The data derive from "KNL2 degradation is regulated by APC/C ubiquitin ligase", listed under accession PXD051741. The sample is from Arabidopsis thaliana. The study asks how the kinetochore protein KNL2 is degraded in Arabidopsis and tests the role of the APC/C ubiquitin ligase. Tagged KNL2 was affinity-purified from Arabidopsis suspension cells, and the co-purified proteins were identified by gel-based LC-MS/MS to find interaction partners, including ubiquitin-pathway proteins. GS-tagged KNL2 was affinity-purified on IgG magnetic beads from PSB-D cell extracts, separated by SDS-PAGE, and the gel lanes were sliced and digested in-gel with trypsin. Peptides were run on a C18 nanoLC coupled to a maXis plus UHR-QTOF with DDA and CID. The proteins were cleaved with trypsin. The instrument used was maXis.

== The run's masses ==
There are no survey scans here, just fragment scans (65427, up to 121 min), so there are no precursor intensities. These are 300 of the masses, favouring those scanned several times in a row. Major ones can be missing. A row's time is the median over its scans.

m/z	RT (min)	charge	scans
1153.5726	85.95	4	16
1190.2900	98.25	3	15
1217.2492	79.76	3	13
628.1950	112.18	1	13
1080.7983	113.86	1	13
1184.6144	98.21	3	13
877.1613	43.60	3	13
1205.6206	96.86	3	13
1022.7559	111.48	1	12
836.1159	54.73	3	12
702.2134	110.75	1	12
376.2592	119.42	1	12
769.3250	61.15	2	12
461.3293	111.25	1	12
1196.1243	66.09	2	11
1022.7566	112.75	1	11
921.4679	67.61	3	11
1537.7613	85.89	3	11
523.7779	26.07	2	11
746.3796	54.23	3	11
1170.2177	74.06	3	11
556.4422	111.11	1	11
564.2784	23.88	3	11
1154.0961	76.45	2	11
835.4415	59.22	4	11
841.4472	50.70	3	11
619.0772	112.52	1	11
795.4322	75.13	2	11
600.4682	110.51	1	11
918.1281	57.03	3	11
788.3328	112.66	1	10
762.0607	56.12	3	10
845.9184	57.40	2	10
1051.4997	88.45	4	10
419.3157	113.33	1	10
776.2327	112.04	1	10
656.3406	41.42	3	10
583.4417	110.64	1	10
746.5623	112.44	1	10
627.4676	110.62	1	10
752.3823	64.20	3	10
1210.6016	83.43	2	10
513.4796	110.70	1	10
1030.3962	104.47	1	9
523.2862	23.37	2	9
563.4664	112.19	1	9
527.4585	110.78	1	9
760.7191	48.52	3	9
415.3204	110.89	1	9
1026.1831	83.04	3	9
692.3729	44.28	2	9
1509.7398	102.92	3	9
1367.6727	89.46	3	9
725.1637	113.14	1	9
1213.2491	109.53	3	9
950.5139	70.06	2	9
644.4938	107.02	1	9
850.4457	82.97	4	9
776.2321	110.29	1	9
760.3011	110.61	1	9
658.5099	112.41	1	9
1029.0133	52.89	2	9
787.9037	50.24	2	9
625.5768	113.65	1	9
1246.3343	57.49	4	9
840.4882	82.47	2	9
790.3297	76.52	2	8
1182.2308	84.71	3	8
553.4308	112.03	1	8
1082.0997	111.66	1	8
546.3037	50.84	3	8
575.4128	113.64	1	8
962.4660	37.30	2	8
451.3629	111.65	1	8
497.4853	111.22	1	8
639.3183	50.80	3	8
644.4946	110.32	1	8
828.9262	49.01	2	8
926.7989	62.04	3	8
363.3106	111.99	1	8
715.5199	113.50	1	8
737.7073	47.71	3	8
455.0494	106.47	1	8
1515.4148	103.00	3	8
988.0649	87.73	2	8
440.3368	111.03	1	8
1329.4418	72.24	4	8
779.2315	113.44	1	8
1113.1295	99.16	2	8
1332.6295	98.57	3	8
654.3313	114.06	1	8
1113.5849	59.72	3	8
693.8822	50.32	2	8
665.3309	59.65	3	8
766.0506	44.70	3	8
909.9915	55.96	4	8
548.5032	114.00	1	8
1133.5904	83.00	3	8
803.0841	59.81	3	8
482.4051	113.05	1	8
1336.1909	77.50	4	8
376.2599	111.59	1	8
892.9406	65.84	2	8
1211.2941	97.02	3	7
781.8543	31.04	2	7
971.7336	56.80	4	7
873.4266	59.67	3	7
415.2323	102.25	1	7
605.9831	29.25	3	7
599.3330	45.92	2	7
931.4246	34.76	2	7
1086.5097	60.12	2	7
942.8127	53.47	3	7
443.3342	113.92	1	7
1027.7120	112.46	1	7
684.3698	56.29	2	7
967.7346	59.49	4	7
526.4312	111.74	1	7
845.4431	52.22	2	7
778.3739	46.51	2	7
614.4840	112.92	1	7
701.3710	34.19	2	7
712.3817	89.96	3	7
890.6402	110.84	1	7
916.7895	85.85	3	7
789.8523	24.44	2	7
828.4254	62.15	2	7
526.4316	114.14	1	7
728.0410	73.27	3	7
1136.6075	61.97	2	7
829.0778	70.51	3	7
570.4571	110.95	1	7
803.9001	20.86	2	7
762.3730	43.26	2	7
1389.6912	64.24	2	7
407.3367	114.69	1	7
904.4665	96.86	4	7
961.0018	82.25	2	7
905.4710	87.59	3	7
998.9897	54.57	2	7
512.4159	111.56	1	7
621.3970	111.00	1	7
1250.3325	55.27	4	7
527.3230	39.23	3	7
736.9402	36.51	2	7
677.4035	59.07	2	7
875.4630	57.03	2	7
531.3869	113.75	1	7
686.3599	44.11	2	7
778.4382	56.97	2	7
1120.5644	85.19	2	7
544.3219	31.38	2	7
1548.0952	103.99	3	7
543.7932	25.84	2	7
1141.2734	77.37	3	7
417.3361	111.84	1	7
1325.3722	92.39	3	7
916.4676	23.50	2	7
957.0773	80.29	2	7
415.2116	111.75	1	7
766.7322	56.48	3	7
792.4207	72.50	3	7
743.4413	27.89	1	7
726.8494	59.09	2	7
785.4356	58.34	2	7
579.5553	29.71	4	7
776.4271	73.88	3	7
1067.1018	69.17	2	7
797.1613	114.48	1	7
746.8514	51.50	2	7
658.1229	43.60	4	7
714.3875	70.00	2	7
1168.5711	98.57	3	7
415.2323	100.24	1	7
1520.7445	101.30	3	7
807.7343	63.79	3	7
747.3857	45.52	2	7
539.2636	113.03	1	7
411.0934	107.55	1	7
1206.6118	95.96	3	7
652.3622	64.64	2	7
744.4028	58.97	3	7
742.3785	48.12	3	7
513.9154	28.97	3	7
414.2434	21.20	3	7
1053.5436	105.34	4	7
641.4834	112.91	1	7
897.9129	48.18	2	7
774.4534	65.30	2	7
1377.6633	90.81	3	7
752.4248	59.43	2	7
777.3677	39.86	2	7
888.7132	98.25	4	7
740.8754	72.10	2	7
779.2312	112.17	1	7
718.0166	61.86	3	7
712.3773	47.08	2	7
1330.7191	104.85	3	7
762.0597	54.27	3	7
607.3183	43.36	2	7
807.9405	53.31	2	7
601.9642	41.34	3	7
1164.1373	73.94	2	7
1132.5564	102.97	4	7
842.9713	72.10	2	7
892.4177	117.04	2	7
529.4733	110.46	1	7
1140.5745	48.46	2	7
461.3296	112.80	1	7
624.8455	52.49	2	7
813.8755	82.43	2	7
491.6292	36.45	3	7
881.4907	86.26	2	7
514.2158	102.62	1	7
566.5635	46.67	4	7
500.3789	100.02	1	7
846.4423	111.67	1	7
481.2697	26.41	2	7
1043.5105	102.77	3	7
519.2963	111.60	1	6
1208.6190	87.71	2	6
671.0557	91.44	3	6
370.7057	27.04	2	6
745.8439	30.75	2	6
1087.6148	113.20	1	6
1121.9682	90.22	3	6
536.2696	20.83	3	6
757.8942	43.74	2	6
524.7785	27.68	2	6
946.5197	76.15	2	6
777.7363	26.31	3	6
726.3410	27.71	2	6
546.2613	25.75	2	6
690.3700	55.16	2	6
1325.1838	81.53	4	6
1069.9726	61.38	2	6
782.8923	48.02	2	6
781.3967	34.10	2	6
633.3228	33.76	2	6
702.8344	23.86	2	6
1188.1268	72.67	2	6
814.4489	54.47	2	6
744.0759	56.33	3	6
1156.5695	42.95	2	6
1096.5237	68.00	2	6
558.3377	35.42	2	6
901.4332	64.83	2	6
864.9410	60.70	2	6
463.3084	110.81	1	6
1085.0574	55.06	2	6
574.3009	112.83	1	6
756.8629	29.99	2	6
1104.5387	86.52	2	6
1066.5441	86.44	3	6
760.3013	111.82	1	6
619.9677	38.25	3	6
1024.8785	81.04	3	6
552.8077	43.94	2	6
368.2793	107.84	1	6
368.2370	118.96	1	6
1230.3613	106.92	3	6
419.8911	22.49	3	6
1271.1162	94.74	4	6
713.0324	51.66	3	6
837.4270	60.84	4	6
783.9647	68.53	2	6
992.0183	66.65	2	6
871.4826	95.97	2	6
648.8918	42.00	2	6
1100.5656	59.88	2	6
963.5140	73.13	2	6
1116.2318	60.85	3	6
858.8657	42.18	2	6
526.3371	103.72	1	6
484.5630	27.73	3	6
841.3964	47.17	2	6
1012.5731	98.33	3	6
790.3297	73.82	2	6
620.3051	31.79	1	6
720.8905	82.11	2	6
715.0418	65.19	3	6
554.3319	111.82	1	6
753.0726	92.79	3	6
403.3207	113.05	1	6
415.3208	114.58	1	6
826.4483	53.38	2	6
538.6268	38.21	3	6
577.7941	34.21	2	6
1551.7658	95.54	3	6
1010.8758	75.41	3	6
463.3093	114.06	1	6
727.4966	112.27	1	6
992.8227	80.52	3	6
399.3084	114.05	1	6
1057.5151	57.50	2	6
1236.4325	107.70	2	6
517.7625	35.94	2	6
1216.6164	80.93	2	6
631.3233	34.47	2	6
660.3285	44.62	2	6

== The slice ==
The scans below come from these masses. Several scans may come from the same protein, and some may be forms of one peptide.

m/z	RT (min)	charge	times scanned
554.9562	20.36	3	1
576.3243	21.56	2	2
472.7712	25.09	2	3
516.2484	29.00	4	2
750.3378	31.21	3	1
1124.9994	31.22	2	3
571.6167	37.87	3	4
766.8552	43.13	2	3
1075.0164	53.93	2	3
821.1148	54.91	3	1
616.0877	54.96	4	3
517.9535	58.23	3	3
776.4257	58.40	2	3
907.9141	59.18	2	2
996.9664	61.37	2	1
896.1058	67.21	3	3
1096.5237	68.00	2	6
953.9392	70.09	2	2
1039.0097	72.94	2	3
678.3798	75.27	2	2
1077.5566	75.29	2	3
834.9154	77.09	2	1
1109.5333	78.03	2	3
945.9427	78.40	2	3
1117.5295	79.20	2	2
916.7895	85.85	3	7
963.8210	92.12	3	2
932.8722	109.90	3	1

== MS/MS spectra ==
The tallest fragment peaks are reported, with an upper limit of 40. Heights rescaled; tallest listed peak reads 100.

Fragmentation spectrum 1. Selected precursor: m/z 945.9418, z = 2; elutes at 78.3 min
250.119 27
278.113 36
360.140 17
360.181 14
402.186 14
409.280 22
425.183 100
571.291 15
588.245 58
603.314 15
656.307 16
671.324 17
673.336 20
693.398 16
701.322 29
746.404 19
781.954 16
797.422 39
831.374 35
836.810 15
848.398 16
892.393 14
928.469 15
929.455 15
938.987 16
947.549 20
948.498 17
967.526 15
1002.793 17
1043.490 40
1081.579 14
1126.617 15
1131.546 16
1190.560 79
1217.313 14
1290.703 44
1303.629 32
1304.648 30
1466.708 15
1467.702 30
Rank 1: NYFYLFDMPSFFTAK 0.99
Source protein: Pre-mRNA-processing-splicing factor 8A (PRP8A, Q9SSD2) (or a close relative)
Interpreted peaks: y7 797.422, y8 928.469, y9 1043.490, y10 1190.560, y11 1303.629, y12 1466.708, b2 278.113, b3 425.183, b4 588.245, b5 701.322, b6 848.398, b6-NH3 831.374, a2 250.119, a5 673.336, int. FYLF 571.291

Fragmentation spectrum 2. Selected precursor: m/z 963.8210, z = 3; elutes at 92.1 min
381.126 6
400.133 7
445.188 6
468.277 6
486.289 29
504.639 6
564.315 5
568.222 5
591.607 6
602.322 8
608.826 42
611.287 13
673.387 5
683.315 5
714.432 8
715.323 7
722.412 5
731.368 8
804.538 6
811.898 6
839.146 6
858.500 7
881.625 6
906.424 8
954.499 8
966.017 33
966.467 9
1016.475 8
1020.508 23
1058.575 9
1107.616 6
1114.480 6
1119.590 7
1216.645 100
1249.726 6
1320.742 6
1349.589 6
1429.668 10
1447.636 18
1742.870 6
Rank 1: EVGIEFMDLYSYLIPVYEIEPLEK 0.60
Source protein: Pre-mRNA-processing-splicing factor 8A (PRP8A, Q9SSD2), if the peptide is right
Interpreted peaks: y4 486.289, y8 1020.508, y9 1119.590, y10 1216.645, y10 2+ 608.826, b12 1447.636, y4-H2O 468.277, b9-H2O 1016.475

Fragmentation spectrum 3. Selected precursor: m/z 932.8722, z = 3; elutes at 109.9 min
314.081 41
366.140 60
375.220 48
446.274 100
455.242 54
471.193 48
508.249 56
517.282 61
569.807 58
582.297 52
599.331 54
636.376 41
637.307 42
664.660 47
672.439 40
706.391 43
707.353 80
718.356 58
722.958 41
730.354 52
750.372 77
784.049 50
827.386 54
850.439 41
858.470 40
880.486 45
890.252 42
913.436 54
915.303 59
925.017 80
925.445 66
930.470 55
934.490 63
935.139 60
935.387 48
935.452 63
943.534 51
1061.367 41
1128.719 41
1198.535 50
Rank 1: GLQFASFVVQFYGLLLDLLLLGLTR 0.60
Source protein: Pre-mRNA-processing-splicing factor 8A (PRP8A, Q9SSD2), if the peptide is right
Interpreted peaks: y4 446.274, y6 672.439, b5 517.282, b8 850.439

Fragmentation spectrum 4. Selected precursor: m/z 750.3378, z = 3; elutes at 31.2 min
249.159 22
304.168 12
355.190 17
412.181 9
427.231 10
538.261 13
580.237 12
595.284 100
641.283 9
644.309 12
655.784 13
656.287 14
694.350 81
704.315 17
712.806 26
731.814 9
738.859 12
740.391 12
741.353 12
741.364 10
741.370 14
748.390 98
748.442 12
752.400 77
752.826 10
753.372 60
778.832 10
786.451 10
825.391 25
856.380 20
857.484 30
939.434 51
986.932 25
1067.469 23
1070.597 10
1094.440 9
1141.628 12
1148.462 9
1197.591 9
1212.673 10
Rank 1: YLTEHPDPNNENMVGYNNK 0.99
Source protein: Pre-mRNA-processing-splicing factor 8A (PRP8A, Q9SSD2)
Interpreted peaks: y4 538.261, y5 595.284, y6 694.350, y7 825.391, y8 939.434, y17 2+ 986.932, b5 644.309, b6 741.353, b7 856.380, b9 1067.469, b11 2+ 655.784, b12 2+ 712.806, a2 249.159, b11 2+ isotope 656.287

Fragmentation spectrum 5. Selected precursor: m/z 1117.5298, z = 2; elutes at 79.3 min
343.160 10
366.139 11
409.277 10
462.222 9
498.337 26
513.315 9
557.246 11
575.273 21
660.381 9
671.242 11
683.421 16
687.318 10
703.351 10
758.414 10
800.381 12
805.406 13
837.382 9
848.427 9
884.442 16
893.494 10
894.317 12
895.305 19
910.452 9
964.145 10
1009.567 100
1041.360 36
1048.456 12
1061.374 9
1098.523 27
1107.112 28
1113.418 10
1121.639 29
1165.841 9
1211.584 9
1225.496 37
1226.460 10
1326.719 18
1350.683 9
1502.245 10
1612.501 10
Rank 1: no peptide assigned

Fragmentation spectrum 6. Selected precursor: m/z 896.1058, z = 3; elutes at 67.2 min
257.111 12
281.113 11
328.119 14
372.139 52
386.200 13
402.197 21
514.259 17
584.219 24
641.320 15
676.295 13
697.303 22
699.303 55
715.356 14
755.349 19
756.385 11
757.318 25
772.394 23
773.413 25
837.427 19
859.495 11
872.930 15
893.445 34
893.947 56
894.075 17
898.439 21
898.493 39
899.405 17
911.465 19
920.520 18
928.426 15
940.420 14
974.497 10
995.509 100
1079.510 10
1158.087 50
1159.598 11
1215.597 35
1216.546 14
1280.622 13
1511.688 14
Rank 1: [+26.0157]-TEDPDLPAFYYDPLIHPISNTNK 0.35
Source protein: Pre-mRNA-processing-splicing factor 8A (PRP8A, Q9SSD2), if the peptide is right
Interpreted peaks: y7 773.413, y13 2+ 756.385, y15 2+ 911.465, y17 2+ 995.509, y20 2+ 1158.087, y20 3+ 772.394, y21 2+ 1215.597, b2 257.111, b3 372.139, b5 584.219, b6 697.303, y8-NH3 893.445, int. PAFYYD 757.318

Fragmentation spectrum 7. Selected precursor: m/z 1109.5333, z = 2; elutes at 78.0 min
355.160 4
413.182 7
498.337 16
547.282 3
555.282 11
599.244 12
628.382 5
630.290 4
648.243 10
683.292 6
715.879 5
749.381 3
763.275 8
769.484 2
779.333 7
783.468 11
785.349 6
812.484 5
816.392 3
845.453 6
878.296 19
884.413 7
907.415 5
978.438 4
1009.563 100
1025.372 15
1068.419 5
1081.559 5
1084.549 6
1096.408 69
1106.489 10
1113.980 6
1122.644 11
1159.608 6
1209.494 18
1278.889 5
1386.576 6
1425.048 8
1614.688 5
Rank 1: [+26.0157]-VYDDEDDFALPEGVEPLLR 0.40
Source protein: Pre-mRNA-processing-splicing factor 8A (PRP8A, Q9SSD2), if the peptide is right
Interpreted peaks: y4 498.337, y7 783.468, y9 1009.563, y10 1122.644, b5 648.243, b6 763.275, b7 878.296, b8 1025.372, b9 1096.408, b10 1209.494

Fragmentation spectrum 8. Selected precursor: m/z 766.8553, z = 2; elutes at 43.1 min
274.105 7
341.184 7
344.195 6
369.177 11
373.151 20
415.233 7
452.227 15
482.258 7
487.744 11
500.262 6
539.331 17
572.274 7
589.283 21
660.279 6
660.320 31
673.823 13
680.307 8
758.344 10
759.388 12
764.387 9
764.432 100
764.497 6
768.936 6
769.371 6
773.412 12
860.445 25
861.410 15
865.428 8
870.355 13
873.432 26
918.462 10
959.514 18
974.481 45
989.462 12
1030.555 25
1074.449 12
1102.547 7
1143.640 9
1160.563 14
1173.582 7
Rank 1: ADWWTNVAHYNR 0.99
Source protein: Pre-mRNA-processing-splicing factor 8A (PRP8A, Q9SSD2) (or a close relative)
Interpreted peaks: y3 452.227, y4 589.283, y5 660.320, y6 759.388, y7 873.432, y8 974.481, y8 2+ 487.744, y9 1160.563, y10 2+ 673.823, b3 373.151, b5 660.279, y9-NH3 2+ 572.274, precursor-NH3 2+ 758.344
Probably mixed in: EGSLLAVSGNENVIK [z=2] - b3 274.105, y7 773.412, y8 860.445, y9 959.514, y10 1030.555, y11 1143.640

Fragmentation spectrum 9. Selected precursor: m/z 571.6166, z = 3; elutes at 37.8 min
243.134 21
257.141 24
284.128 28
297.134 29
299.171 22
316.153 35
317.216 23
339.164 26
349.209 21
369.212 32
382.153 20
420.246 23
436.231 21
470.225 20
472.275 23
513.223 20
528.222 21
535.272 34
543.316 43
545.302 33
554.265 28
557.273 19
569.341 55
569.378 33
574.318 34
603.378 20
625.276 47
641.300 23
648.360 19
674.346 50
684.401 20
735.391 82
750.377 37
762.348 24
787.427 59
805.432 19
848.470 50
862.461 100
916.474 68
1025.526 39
Rank 1: AAVMHDVLDAM[+15.9949]PEGIK 0.55
Source protein: Pre-mRNA-processing-splicing factor 8A (PRP8A, Q9SSD2), if the peptide is right
Interpreted peaks: y3 317.216, y5 543.316, b6 625.276

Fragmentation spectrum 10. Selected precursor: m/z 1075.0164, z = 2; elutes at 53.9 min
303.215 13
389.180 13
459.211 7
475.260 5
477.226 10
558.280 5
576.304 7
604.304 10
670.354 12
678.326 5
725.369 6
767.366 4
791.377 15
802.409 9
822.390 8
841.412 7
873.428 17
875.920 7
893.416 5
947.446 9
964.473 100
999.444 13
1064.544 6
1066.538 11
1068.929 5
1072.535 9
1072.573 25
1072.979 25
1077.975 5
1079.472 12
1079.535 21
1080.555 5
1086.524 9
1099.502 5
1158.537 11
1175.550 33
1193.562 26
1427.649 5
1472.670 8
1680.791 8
Rank 1: ITDAYLDQYLWYEGDKR 0.90
Source protein: Pre-mRNA-processing-splicing factor 8A (PRP8A, Q9SSD2) (or a close relative)
Interpreted peaks: y2 303.215, y4 475.260, y5 604.304, y6 767.366, y8 1066.538, y11 1472.670

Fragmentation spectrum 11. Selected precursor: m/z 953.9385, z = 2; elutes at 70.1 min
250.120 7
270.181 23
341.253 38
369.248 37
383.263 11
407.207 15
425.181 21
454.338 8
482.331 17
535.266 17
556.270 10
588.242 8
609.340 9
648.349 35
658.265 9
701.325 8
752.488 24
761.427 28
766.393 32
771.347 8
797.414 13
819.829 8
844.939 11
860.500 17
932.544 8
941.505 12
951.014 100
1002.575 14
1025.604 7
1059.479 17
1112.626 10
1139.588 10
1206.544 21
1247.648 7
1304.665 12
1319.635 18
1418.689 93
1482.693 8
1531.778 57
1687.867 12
Compared with scan 1, this peptide measures about 15.99 Da heavier. The peaks in common include that scan's b3, b4, b5 and y7. Moved by the same mass: scan 1's y9 to 1059.479, y10 to 1206.544, y11 to 1319.635, y12 to 1482.693.
Rank 1: NYFYLFDM[+15.9949]PSFFTAK 0.90
Source protein: Pre-mRNA-processing-splicing factor 8A (PRP8A, Q9SSD2) (or a close relative)
Interpreted peaks: y7 797.414, y9 1059.479, y10 1206.544, y11 1319.635, y12 1482.693, b3 425.181, b4 588.242, b5 701.325, y12-CH4SO 1418.689, a2 250.120

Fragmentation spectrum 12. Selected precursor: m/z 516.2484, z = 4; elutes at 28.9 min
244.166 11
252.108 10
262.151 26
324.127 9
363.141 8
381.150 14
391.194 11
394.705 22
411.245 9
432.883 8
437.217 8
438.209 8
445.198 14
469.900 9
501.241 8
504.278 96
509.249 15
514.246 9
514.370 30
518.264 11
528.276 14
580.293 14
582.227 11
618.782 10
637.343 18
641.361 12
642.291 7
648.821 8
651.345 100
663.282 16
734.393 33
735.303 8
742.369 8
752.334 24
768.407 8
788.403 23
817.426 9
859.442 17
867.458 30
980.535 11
Rank 1: FGFVETQKEDM[+15.9949]PPEHVR 0.60
Source protein: Pre-mRNA-processing-splicing factor 8A (PRP8A, Q9SSD2) (or a close relative), if the peptide is right
Interpreted peaks: y3 411.245, y5 637.343, y6 734.393, y10-NH3 2+ 618.782

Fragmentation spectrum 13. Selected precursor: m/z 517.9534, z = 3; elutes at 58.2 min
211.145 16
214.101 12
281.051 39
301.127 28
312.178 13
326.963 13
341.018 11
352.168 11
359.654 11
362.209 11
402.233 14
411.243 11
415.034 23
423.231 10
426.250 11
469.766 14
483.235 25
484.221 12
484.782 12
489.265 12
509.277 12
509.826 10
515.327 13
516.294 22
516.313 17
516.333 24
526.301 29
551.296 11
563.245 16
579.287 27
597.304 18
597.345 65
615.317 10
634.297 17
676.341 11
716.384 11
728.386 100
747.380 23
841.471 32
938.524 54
Rank 1: WNLSLPIMATLHR 0.99
Source protein: Pre-mRNA-processing-splicing factor 8A (PRP8A, Q9SSD2)
Interpreted peaks: y2 312.178, y5 597.345, y6 728.386, y7 841.471, y8 938.524, y8 2+ 469.766, b2 301.127, b4-H2O 483.235, b4-NH3 484.221, b5-NH3 597.304, int. LP 211.145, int. ATLH 423.231

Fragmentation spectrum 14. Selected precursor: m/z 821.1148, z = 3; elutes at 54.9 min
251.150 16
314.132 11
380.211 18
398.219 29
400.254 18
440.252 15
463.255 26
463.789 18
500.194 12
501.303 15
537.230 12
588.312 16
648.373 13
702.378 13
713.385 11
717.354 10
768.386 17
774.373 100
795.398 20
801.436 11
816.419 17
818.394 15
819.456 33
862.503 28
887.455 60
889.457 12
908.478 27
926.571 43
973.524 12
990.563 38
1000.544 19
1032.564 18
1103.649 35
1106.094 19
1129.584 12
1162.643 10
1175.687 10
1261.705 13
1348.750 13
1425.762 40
Rank 1: HLFPNWIKPADSEPPPLLVYK 0.90
Source protein: Pre-mRNA-processing-splicing factor 8A (PRP8A, Q9SSD2) (or a close relative)
Interpreted peaks: y8 926.571, y8 2+ 463.789, y13 1425.762, y13 2+ 713.385, y18 2+ 1032.564, y19 2+ 1106.094, y20 2+ 1162.643, b2 251.150, b3 398.219, b6 795.398, b7 908.478, b13 2+ 768.386, b3-H2O 380.211, int. SEP 314.132
Probably mixed in: GYASSAIQTLFTGPVK [z=2] - y4 400.254, y5 501.303, b6 537.230, y6 648.373, y8 862.503, y9 990.563, y10 1103.649, y13 1348.750

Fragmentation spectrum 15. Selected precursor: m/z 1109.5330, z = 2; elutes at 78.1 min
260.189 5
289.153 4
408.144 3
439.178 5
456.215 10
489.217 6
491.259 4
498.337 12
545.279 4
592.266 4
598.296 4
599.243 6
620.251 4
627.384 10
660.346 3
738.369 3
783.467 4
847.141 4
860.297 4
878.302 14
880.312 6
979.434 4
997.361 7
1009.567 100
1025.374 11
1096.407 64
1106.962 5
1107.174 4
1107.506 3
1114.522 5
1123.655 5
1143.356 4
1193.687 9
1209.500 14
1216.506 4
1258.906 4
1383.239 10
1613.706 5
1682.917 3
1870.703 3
Rank 1: [+26.0157]-VYDDEDDFALPEGVEPLLR 0.40
Source protein: Pre-mRNA-processing-splicing factor 8A (PRP8A, Q9SSD2), if the peptide is right
Interpreted peaks: y4 498.337, y5 627.384, y7 783.467, y9 1009.567, y11 1193.687, b2 289.153, b7 878.302, b8 1025.374, b9 1096.407, b10 1209.500, b7-H2O 860.297

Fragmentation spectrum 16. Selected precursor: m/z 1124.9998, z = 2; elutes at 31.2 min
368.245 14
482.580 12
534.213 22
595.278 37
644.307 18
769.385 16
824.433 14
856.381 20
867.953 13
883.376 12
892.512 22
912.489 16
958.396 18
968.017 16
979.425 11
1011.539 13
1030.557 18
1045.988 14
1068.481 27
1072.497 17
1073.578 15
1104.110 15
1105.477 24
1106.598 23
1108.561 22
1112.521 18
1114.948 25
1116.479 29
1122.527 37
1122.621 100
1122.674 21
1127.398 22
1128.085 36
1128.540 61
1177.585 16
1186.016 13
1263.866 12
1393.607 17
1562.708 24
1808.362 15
Same neutral mass as scan 4, in a different charge state and at about the same time. Recurring here: scan 4's b5, b7 and y5.
Rank 1: YLTEHPDPNNENMVGYNNK 0.60
Source protein: Pre-mRNA-processing-splicing factor 8A (PRP8A, Q9SSD2), if the peptide is right
Interpreted peaks: y5 595.278, y9 1068.481, y12 1393.607, b5 644.307, b7 856.381, precursor-NH3 2+ 1116.479

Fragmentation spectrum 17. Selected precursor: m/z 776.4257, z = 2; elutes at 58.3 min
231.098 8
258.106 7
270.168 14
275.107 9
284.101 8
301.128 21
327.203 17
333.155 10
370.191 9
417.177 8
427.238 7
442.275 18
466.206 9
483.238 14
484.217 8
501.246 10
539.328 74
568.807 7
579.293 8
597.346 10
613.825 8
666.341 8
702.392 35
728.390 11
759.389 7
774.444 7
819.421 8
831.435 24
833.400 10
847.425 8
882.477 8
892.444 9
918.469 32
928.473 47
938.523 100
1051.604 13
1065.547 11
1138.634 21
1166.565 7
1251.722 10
The same neutral mass as scan 13, in a different charge state and at about the same time. Recurring here: scan 13's b2, y5, y6 and y8.
Rank 1: WNLSLPIMATLHR 0.99
Source protein: Pre-mRNA-processing-splicing factor 8A (PRP8A, Q9SSD2)
Interpreted peaks: y5 597.346, y6 728.390, y8 938.523, y9 1051.604, y10 1138.634, y11 1251.722, b2 301.128, b4 501.246, b2-NH3 284.101, b4-H2O 483.238, b4-NH3 484.217

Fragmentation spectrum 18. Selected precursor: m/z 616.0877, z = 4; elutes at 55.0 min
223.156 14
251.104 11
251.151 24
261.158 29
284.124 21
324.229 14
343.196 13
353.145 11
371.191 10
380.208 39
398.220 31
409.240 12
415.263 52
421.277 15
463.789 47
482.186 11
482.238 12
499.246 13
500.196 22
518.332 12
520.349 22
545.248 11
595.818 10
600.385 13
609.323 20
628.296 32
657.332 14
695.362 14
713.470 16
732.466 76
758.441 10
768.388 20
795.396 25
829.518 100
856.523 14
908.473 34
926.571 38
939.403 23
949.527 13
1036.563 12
Same neutral mass as scan 14, at another charge and at about the same time. Recurring here: that scan's b2, b3, b6, b7, b13 2+, y8 and y8 2+.
Rank 1: HLFPNWIKPADSEPPPLLVYK 0.99
Source protein: Pre-mRNA-processing-splicing factor 8A (PRP8A, Q9SSD2) (or a close relative)
Interpreted peaks: y3 409.240, y6 732.466, y7 829.518, y7 2+ 415.263, y8 926.571, y8 2+ 463.789, b2 251.151, b3 398.220, b5 609.323, b6 795.396, b7 908.473, b8 1036.563, b13 2+ 768.388, b3-H2O 380.208, b12-NH3 2+ 695.362, a2 223.156, int. LF 261.158, int. PAD 284.124, int. PLL 324.229, int. PADSE 500.196, int. PPPLL 518.332, int. PPLLV 520.349, int. FPNW 545.248

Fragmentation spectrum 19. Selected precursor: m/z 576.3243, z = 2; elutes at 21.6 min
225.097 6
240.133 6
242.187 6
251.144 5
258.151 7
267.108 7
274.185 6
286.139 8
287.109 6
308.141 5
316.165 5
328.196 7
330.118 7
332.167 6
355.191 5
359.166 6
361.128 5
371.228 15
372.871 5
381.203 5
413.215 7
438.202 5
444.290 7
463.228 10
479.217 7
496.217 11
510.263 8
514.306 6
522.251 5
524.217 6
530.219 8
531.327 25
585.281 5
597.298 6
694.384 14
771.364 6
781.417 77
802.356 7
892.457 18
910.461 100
Rank 1: LKESYSVAVR 0.99
Source protein: Pre-mRNA-processing-splicing factor 8A (PRP8A, Q9SSD2)
Interpreted peaks: y2 274.185, y4 444.290, y5 531.327, y6 694.384, y7 781.417, y8 910.461, b2 242.187, b3 371.228, y3-NH3 328.196, y5-NH3 514.306, y8-H2O 892.457

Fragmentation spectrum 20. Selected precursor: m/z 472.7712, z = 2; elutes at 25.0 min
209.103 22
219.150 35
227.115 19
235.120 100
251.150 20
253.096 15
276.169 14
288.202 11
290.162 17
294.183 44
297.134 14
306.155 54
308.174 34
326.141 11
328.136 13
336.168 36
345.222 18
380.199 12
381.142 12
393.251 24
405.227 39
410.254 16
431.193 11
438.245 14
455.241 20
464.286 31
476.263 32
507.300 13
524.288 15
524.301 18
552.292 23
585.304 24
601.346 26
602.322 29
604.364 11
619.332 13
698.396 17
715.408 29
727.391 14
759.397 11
Rank 1: FVPHAVFK 0.85
Source protein: Pre-mRNA-processing-splicing factor 8A (PRP8A, Q9SSD2) (or a close relative)
Interpreted peaks: y2 294.183, y3 393.251, y4 464.286, y5 601.346, y6 698.396, b5 552.292, y2-H2O 276.169, a2 219.150, a5 524.301, int. PHA 306.155, int. HAV 308.174, int. VPHA 405.227, int. HAVF 455.241

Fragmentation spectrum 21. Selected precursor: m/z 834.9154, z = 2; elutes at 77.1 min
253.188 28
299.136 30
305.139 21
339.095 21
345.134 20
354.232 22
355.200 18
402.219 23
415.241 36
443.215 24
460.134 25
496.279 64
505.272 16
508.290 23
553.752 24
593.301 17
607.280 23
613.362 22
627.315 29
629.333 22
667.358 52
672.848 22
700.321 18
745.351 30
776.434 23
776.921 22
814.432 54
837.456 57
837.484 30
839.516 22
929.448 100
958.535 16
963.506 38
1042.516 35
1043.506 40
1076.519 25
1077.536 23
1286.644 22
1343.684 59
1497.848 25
Rank 1: [+26.0157]-LLENMPMPWEQVR 0.35
Source protein: Pre-mRNA-processing-splicing factor 8A (PRP8A, Q9SSD2) (or a close relative), if the peptide is right
Interpreted peaks: y6 814.432, y8 1042.516, b2 253.188, b4 496.279, b5 627.315, y11-NH3 2+ 700.321

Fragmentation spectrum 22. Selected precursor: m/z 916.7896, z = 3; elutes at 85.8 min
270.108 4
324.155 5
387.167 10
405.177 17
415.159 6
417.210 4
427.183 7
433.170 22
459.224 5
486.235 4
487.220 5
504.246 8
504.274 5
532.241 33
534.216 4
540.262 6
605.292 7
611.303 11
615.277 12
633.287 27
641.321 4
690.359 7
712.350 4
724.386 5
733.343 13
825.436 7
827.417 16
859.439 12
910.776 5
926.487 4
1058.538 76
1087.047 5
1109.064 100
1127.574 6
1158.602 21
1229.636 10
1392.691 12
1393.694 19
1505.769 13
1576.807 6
Rank 1: DGPYVTPEEALAIYTTTVHWLESR 0.99
Source protein: Pre-mRNA-processing-splicing factor 8A (PRP8A, Q9SSD2)
Interpreted peaks: y4 504.274, y5 690.359, y6 827.417, y7 926.487, y10 1229.636, y11 1392.691, y12 1505.769, y13 1576.807, y18 2+ 1058.538, y19 2+ 1109.064, y20 2+ 1158.602, y22 3+ 859.439, b3 270.108, b4 433.170, b5 532.241, b6 633.287, b4-H2O 415.159, b6-H2O 615.277, a4 405.177, a5 504.246, a6 605.292, precursor-H2O 3+ 910.776, int. GPYV 417.210, int. PEEA 427.183, int. PEEALA 611.303, y11 isotope 1393.694

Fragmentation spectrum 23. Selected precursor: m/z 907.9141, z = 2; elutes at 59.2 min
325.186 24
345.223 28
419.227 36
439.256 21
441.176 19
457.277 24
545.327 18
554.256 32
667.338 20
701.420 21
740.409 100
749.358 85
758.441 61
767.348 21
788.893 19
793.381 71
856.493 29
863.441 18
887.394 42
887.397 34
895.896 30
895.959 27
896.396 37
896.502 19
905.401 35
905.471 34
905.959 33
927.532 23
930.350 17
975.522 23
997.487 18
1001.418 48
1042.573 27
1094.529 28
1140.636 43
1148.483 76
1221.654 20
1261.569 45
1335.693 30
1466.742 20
Rank 1: DNPNLLFSM[+15.9949]C[+57.0215]GFEVR 0.90
Source protein: Pre-mRNA-processing-splicing factor 8A (PRP8A, Q9SSD2) (or a close relative)
Interpreted peaks: y6 767.348, y8 1001.418, y9 1148.483, y10 1261.569, y13 2+ 793.381, b4 441.176, b5 554.256, b6 667.338, int. PNL 325.186

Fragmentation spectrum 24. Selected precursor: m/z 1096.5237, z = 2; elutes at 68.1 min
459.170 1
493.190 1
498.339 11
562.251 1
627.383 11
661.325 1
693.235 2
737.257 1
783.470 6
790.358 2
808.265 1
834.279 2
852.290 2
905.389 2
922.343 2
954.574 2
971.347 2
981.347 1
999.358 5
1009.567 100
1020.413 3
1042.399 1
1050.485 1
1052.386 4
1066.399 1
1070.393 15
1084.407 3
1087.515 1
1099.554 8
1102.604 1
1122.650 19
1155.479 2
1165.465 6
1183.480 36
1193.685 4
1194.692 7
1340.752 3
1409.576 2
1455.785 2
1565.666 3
Rank 1: VYDDEDDFALPEGVEPLLR 0.99
Source protein: Pre-mRNA-processing-splicing factor 8A (PRP8A, Q9SSD2)
Interpreted peaks: y4 498.339, y5 627.383, y7 783.470, y9 1009.567, y10 1122.650, y11 1193.685, y12 1340.752, y13 1455.785, b4 493.190, b6 737.257, b7 852.290, b8 999.358, b9 1070.393, b10 1183.480, b12 1409.576, b14 1565.666, b7-H2O 834.279, b8-H2O 981.347, b9-H2O 1052.386, b10-H2O 1165.465, a9 1042.399, a10 1155.479, precursor-H2O 2+ 1087.515

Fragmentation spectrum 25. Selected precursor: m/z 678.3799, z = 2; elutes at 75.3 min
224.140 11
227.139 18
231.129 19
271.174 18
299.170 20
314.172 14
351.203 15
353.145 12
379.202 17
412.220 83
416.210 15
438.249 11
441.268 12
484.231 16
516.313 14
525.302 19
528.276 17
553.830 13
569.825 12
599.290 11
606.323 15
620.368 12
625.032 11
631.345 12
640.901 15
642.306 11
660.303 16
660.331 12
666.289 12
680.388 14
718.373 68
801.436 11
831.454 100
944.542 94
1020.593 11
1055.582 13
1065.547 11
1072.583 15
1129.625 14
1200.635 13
Rank 1: [+42.0106]-LAGQLLSDLIDR 0.85
Source protein: Pre-mRNA-processing-splicing factor 8A (PRP8A, Q9SSD2)
Interpreted peaks: y4 516.313, y5 631.345, y6 718.373, y7 831.454, y8 944.542, y10 1129.625, b2 227.139, b4 412.220, b5 525.302, y9-NH3 1055.582, b6-H2O 620.368, int. GQL 299.170

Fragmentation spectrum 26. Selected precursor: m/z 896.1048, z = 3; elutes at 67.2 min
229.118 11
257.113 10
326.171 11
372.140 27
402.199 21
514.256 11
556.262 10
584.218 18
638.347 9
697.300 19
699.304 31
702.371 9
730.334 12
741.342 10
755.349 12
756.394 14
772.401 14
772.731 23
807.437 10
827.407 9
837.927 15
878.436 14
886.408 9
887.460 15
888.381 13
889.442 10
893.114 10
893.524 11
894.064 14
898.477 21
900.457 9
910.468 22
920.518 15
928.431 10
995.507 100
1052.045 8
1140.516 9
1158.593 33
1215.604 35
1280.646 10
Rank 1: [+26.0157]-TEDPDLPAFYYDPLIHPISNTNK 0.35
Source protein: Pre-mRNA-processing-splicing factor 8A (PRP8A, Q9SSD2), if the peptide is right
Interpreted peaks: y8 910.468, y13 2+ 756.394, y14 2+ 837.927, y17 2+ 995.507, y18 2+ 1052.045, y21 2+ 1215.604, b2 257.113, b3 372.140, b5 584.218, b6 697.300, a2 229.118, int. PDL 326.171

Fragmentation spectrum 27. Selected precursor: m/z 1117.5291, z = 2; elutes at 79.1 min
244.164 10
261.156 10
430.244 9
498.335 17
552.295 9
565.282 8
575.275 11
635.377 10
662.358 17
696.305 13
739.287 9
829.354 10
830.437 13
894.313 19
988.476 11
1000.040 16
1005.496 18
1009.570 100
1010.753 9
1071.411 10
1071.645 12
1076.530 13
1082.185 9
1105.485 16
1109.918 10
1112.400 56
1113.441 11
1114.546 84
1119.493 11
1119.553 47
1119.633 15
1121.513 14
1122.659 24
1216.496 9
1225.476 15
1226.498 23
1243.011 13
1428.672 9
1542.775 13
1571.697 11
Rank 1: [+42.0106]-VYDDEDDFALPEGVEPLLR 0.40
Source protein: Pre-mRNA-processing-splicing factor 8A (PRP8A, Q9SSD2), if the peptide is right
Interpreted peaks: y4 498.335, y9 1009.570, y10 1122.659, b7 894.313, b9 1112.400, b10 1225.476, y12-NH3 2+ 662.358

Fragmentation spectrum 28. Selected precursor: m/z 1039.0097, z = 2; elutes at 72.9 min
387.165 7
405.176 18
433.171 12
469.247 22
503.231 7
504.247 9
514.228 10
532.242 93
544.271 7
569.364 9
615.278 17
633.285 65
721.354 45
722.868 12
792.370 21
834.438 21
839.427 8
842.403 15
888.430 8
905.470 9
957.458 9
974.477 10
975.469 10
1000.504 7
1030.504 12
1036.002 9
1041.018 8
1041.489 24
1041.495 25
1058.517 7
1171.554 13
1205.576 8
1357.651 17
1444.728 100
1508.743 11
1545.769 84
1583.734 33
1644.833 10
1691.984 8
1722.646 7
Against scan 22, the neutral mass is about 671.34 Da lighter. Shared peaks include that scan's b4, b5 and b6. Moved by the same mass, divided by the ion's charge: that scan's y11 to 721.354 (y6 here), y12 to 834.438 (y7 here), y13 to 905.470 (y8 here), y18 2+ to 722.868 (y13 2+ here).
Rank 1: DGPYVTPEEALAIYTTTVH 0.90
Source protein: Pre-mRNA-processing-splicing factor 8A (PRP8A, Q9SSD2)
Interpreted peaks: y6 721.354, y7 834.438, y8 905.470, y13 1444.728, y13 2+ 722.868, y14 1545.769, y15 1644.833, b4 433.171, b5 532.242, b6 633.285, b5-H2O 514.228, b6-H2O 615.278, a4 405.176, a5 504.247, precursor-NH3 2+ 1030.504

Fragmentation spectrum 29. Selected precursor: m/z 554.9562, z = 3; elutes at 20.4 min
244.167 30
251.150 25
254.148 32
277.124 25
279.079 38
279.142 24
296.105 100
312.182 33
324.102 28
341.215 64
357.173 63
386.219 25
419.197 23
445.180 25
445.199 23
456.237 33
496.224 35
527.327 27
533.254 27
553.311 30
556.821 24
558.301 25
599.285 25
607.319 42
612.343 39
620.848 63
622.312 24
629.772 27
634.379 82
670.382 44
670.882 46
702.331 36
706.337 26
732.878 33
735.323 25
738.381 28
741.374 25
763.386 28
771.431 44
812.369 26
Rank 1: C[+57.0215]YVLNELHHRPPK 0.99
Source protein: Pre-mRNA-processing-splicing factor 8A (PRP8A, Q9SSD2)
Interpreted peaks: y2 244.167, y3 341.215, y5 634.379, y6 771.431, y6 2+ 386.219, y10 2+ 620.848, y11 2+ 670.382, b2 324.102, y10-NH3 2+ 612.343, a2 296.105, int. LNE 357.173, y11 2+ isotope 670.882

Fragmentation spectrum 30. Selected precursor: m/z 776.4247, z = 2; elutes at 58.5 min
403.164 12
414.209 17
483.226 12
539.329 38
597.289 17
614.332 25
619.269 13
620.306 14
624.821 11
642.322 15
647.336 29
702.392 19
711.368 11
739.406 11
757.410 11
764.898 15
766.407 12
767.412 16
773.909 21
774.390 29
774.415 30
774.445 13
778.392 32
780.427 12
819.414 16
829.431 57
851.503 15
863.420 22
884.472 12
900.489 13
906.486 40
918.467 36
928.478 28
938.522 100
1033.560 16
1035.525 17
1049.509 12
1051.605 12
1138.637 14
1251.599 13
The same precursor as scan 17 and at about the same time. Recurring here: that scan's y8, y9 and y10.
Rank 1: WNLSLPIMATLHR 0.90
Source protein: Pre-mRNA-processing-splicing factor 8A (PRP8A, Q9SSD2)
Interpreted peaks: y8 938.522, y9 1051.605, y10 1138.637, b3 414.209, b5 614.332, b6 711.368, b4-H2O 483.226, precursor-H2O 2+ 767.412

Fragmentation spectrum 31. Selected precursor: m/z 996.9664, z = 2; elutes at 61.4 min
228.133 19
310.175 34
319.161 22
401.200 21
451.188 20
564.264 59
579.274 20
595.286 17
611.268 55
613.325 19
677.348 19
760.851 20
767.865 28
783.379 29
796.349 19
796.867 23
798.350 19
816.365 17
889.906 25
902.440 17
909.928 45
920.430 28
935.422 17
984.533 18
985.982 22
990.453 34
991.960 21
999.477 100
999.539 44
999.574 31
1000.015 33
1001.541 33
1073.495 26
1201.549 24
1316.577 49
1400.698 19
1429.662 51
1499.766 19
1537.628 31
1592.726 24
Compared with scan 10, the neutral mass is about 156.10 Da lighter. Shifted by that mass: that scan's y4 to 319.161 (y3 here), y6 to 611.268 (y5 here), y11 to 1316.577 (y10 here).
Rank 1: ITDAYLDQYLWYEGDK 0.99
Source protein: Pre-mRNA-processing-splicing factor 8A (PRP8A, Q9SSD2) (or a close relative)
Interpreted peaks: y3 319.161, y5 611.268, y8 1073.495, y9 1201.549, y10 1316.577, y11 1429.662, y12 1592.726, y12 2+ 796.867, y14 2+ 889.906, b4 401.200, b5 564.264, b6 677.348, b8 920.430

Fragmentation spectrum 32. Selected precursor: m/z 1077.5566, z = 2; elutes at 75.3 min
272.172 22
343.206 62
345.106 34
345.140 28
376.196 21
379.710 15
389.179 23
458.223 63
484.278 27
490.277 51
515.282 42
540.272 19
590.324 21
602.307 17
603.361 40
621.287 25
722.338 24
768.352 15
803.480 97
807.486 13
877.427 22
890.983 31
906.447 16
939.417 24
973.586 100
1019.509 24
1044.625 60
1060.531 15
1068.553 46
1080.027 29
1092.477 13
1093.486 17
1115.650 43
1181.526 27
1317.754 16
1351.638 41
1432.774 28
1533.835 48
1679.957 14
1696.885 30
Rank 1: DTQLYTDTTAAGISLLFAPR 0.99
Source protein: Pre-mRNA-processing-splicing factor 8A (PRP8A, Q9SSD2)
Interpreted peaks: y2 272.172, y3 343.206, y4 490.277, y5 603.361, y7 803.480, y9 973.586, y10 1044.625, y11 1115.650, y13 1317.754, y14 1432.774, y15 1533.835, y16 1696.885, b3 345.140, b4 458.223, b5 621.287, b6 722.338, b11 1181.526, b13 1351.638, b10-H2O 1092.477, b10-NH3 1093.486, precursor-H2O 2+ 1068.553

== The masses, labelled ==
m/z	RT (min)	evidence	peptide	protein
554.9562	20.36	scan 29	C[+57.0215]YVLNELHHRPPK	PRP8A
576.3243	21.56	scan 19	LKESYSVAVR	PRP8A
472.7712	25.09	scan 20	FVPHAVFK	PRP8A (or a close relative)
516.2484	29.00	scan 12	FGFVETQKEDM[+15.9949]PPEHVR (uncertain)	PRP8A (or a close relative), if the peptide is right
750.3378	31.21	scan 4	YLTEHPDPNNENMVGYNNK	PRP8A
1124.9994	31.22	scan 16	YLTEHPDPNNENMVGYNNK (uncertain)	PRP8A, if the peptide is right
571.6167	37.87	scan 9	AAVMHDVLDAM[+15.9949]PEGIK (uncertain)	PRP8A, if the peptide is right
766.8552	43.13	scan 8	ADWWTNVAHYNR	PRP8A (or a close relative)
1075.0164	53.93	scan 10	ITDAYLDQYLWYEGDKR	PRP8A (or a close relative)
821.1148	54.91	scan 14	HLFPNWIKPADSEPPPLLVYK	PRP8A (or a close relative)
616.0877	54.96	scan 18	HLFPNWIKPADSEPPPLLVYK	PRP8A (or a close relative)
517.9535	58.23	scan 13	WNLSLPIMATLHR	PRP8A
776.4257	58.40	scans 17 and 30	WNLSLPIMATLHR	PRP8A
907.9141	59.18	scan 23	DNPNLLFSM[+15.9949]C[+57.0215]GFEVR	PRP8A (or a close relative)
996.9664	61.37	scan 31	ITDAYLDQYLWYEGDK	PRP8A (or a close relative)
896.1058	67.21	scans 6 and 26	[+26.0157]-TEDPDLPAFYYDPLIHPISNTNK (only a guess)	PRP8A, if the peptide is right
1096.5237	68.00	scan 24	VYDDEDDFALPEGVEPLLR	PRP8A
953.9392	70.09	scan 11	NYFYLFDM[+15.9949]PSFFTAK	PRP8A (or a close relative)
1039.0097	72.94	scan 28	DGPYVTPEEALAIYTTTVH	PRP8A
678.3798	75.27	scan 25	[+42.0106]-LAGQLLSDLIDR	PRP8A
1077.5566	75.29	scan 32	DTQLYTDTTAAGISLLFAPR	PRP8A
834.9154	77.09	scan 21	[+26.0157]-LLENMPMPWEQVR (only a guess)	PRP8A (or a close relative), if the peptide is right
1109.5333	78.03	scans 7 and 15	[+26.0157]-VYDDEDDFALPEGVEPLLR (only a guess)	PRP8A, if the peptide is right
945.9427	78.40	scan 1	NYFYLFDMPSFFTAK	PRP8A (or a close relative)
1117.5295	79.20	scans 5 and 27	[+42.0106]-VYDDEDDFALPEGVEPLLR (only a guess)	PRP8A, if the peptide is right
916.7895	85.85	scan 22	DGPYVTPEEALAIYTTTVHWLESR	PRP8A
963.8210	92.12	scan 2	EVGIEFMDLYSYLIPVYEIEPLEK (uncertain)	PRP8A, if the peptide is right
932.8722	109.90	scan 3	GLQFASFVVQFYGLLLDLLLLGLTR (uncertain)	PRP8A, if the peptide is right

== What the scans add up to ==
- Scans 1, 4, 8, 10, 11, 13, 14, 17, 18, 19, 20, 22, 23, 24, 25, 28, 29, 30, 31 and 32: 16 peptides of Pre-mRNA-processing-splicing factor 8A (PRP8A, Q9SSD2). These scans cover residues 118-125, 251-290, 394-432, 476-488, 770-781, 820-843, 869-878, 940-977, 1136-1154 and 1204-1218 of its 2359 residues. 7 of the peptides could also come from a close relative. Scans 2, 3, 6, 7, 9, 12, 15, 16, 21, 26 and 27 may belong here too.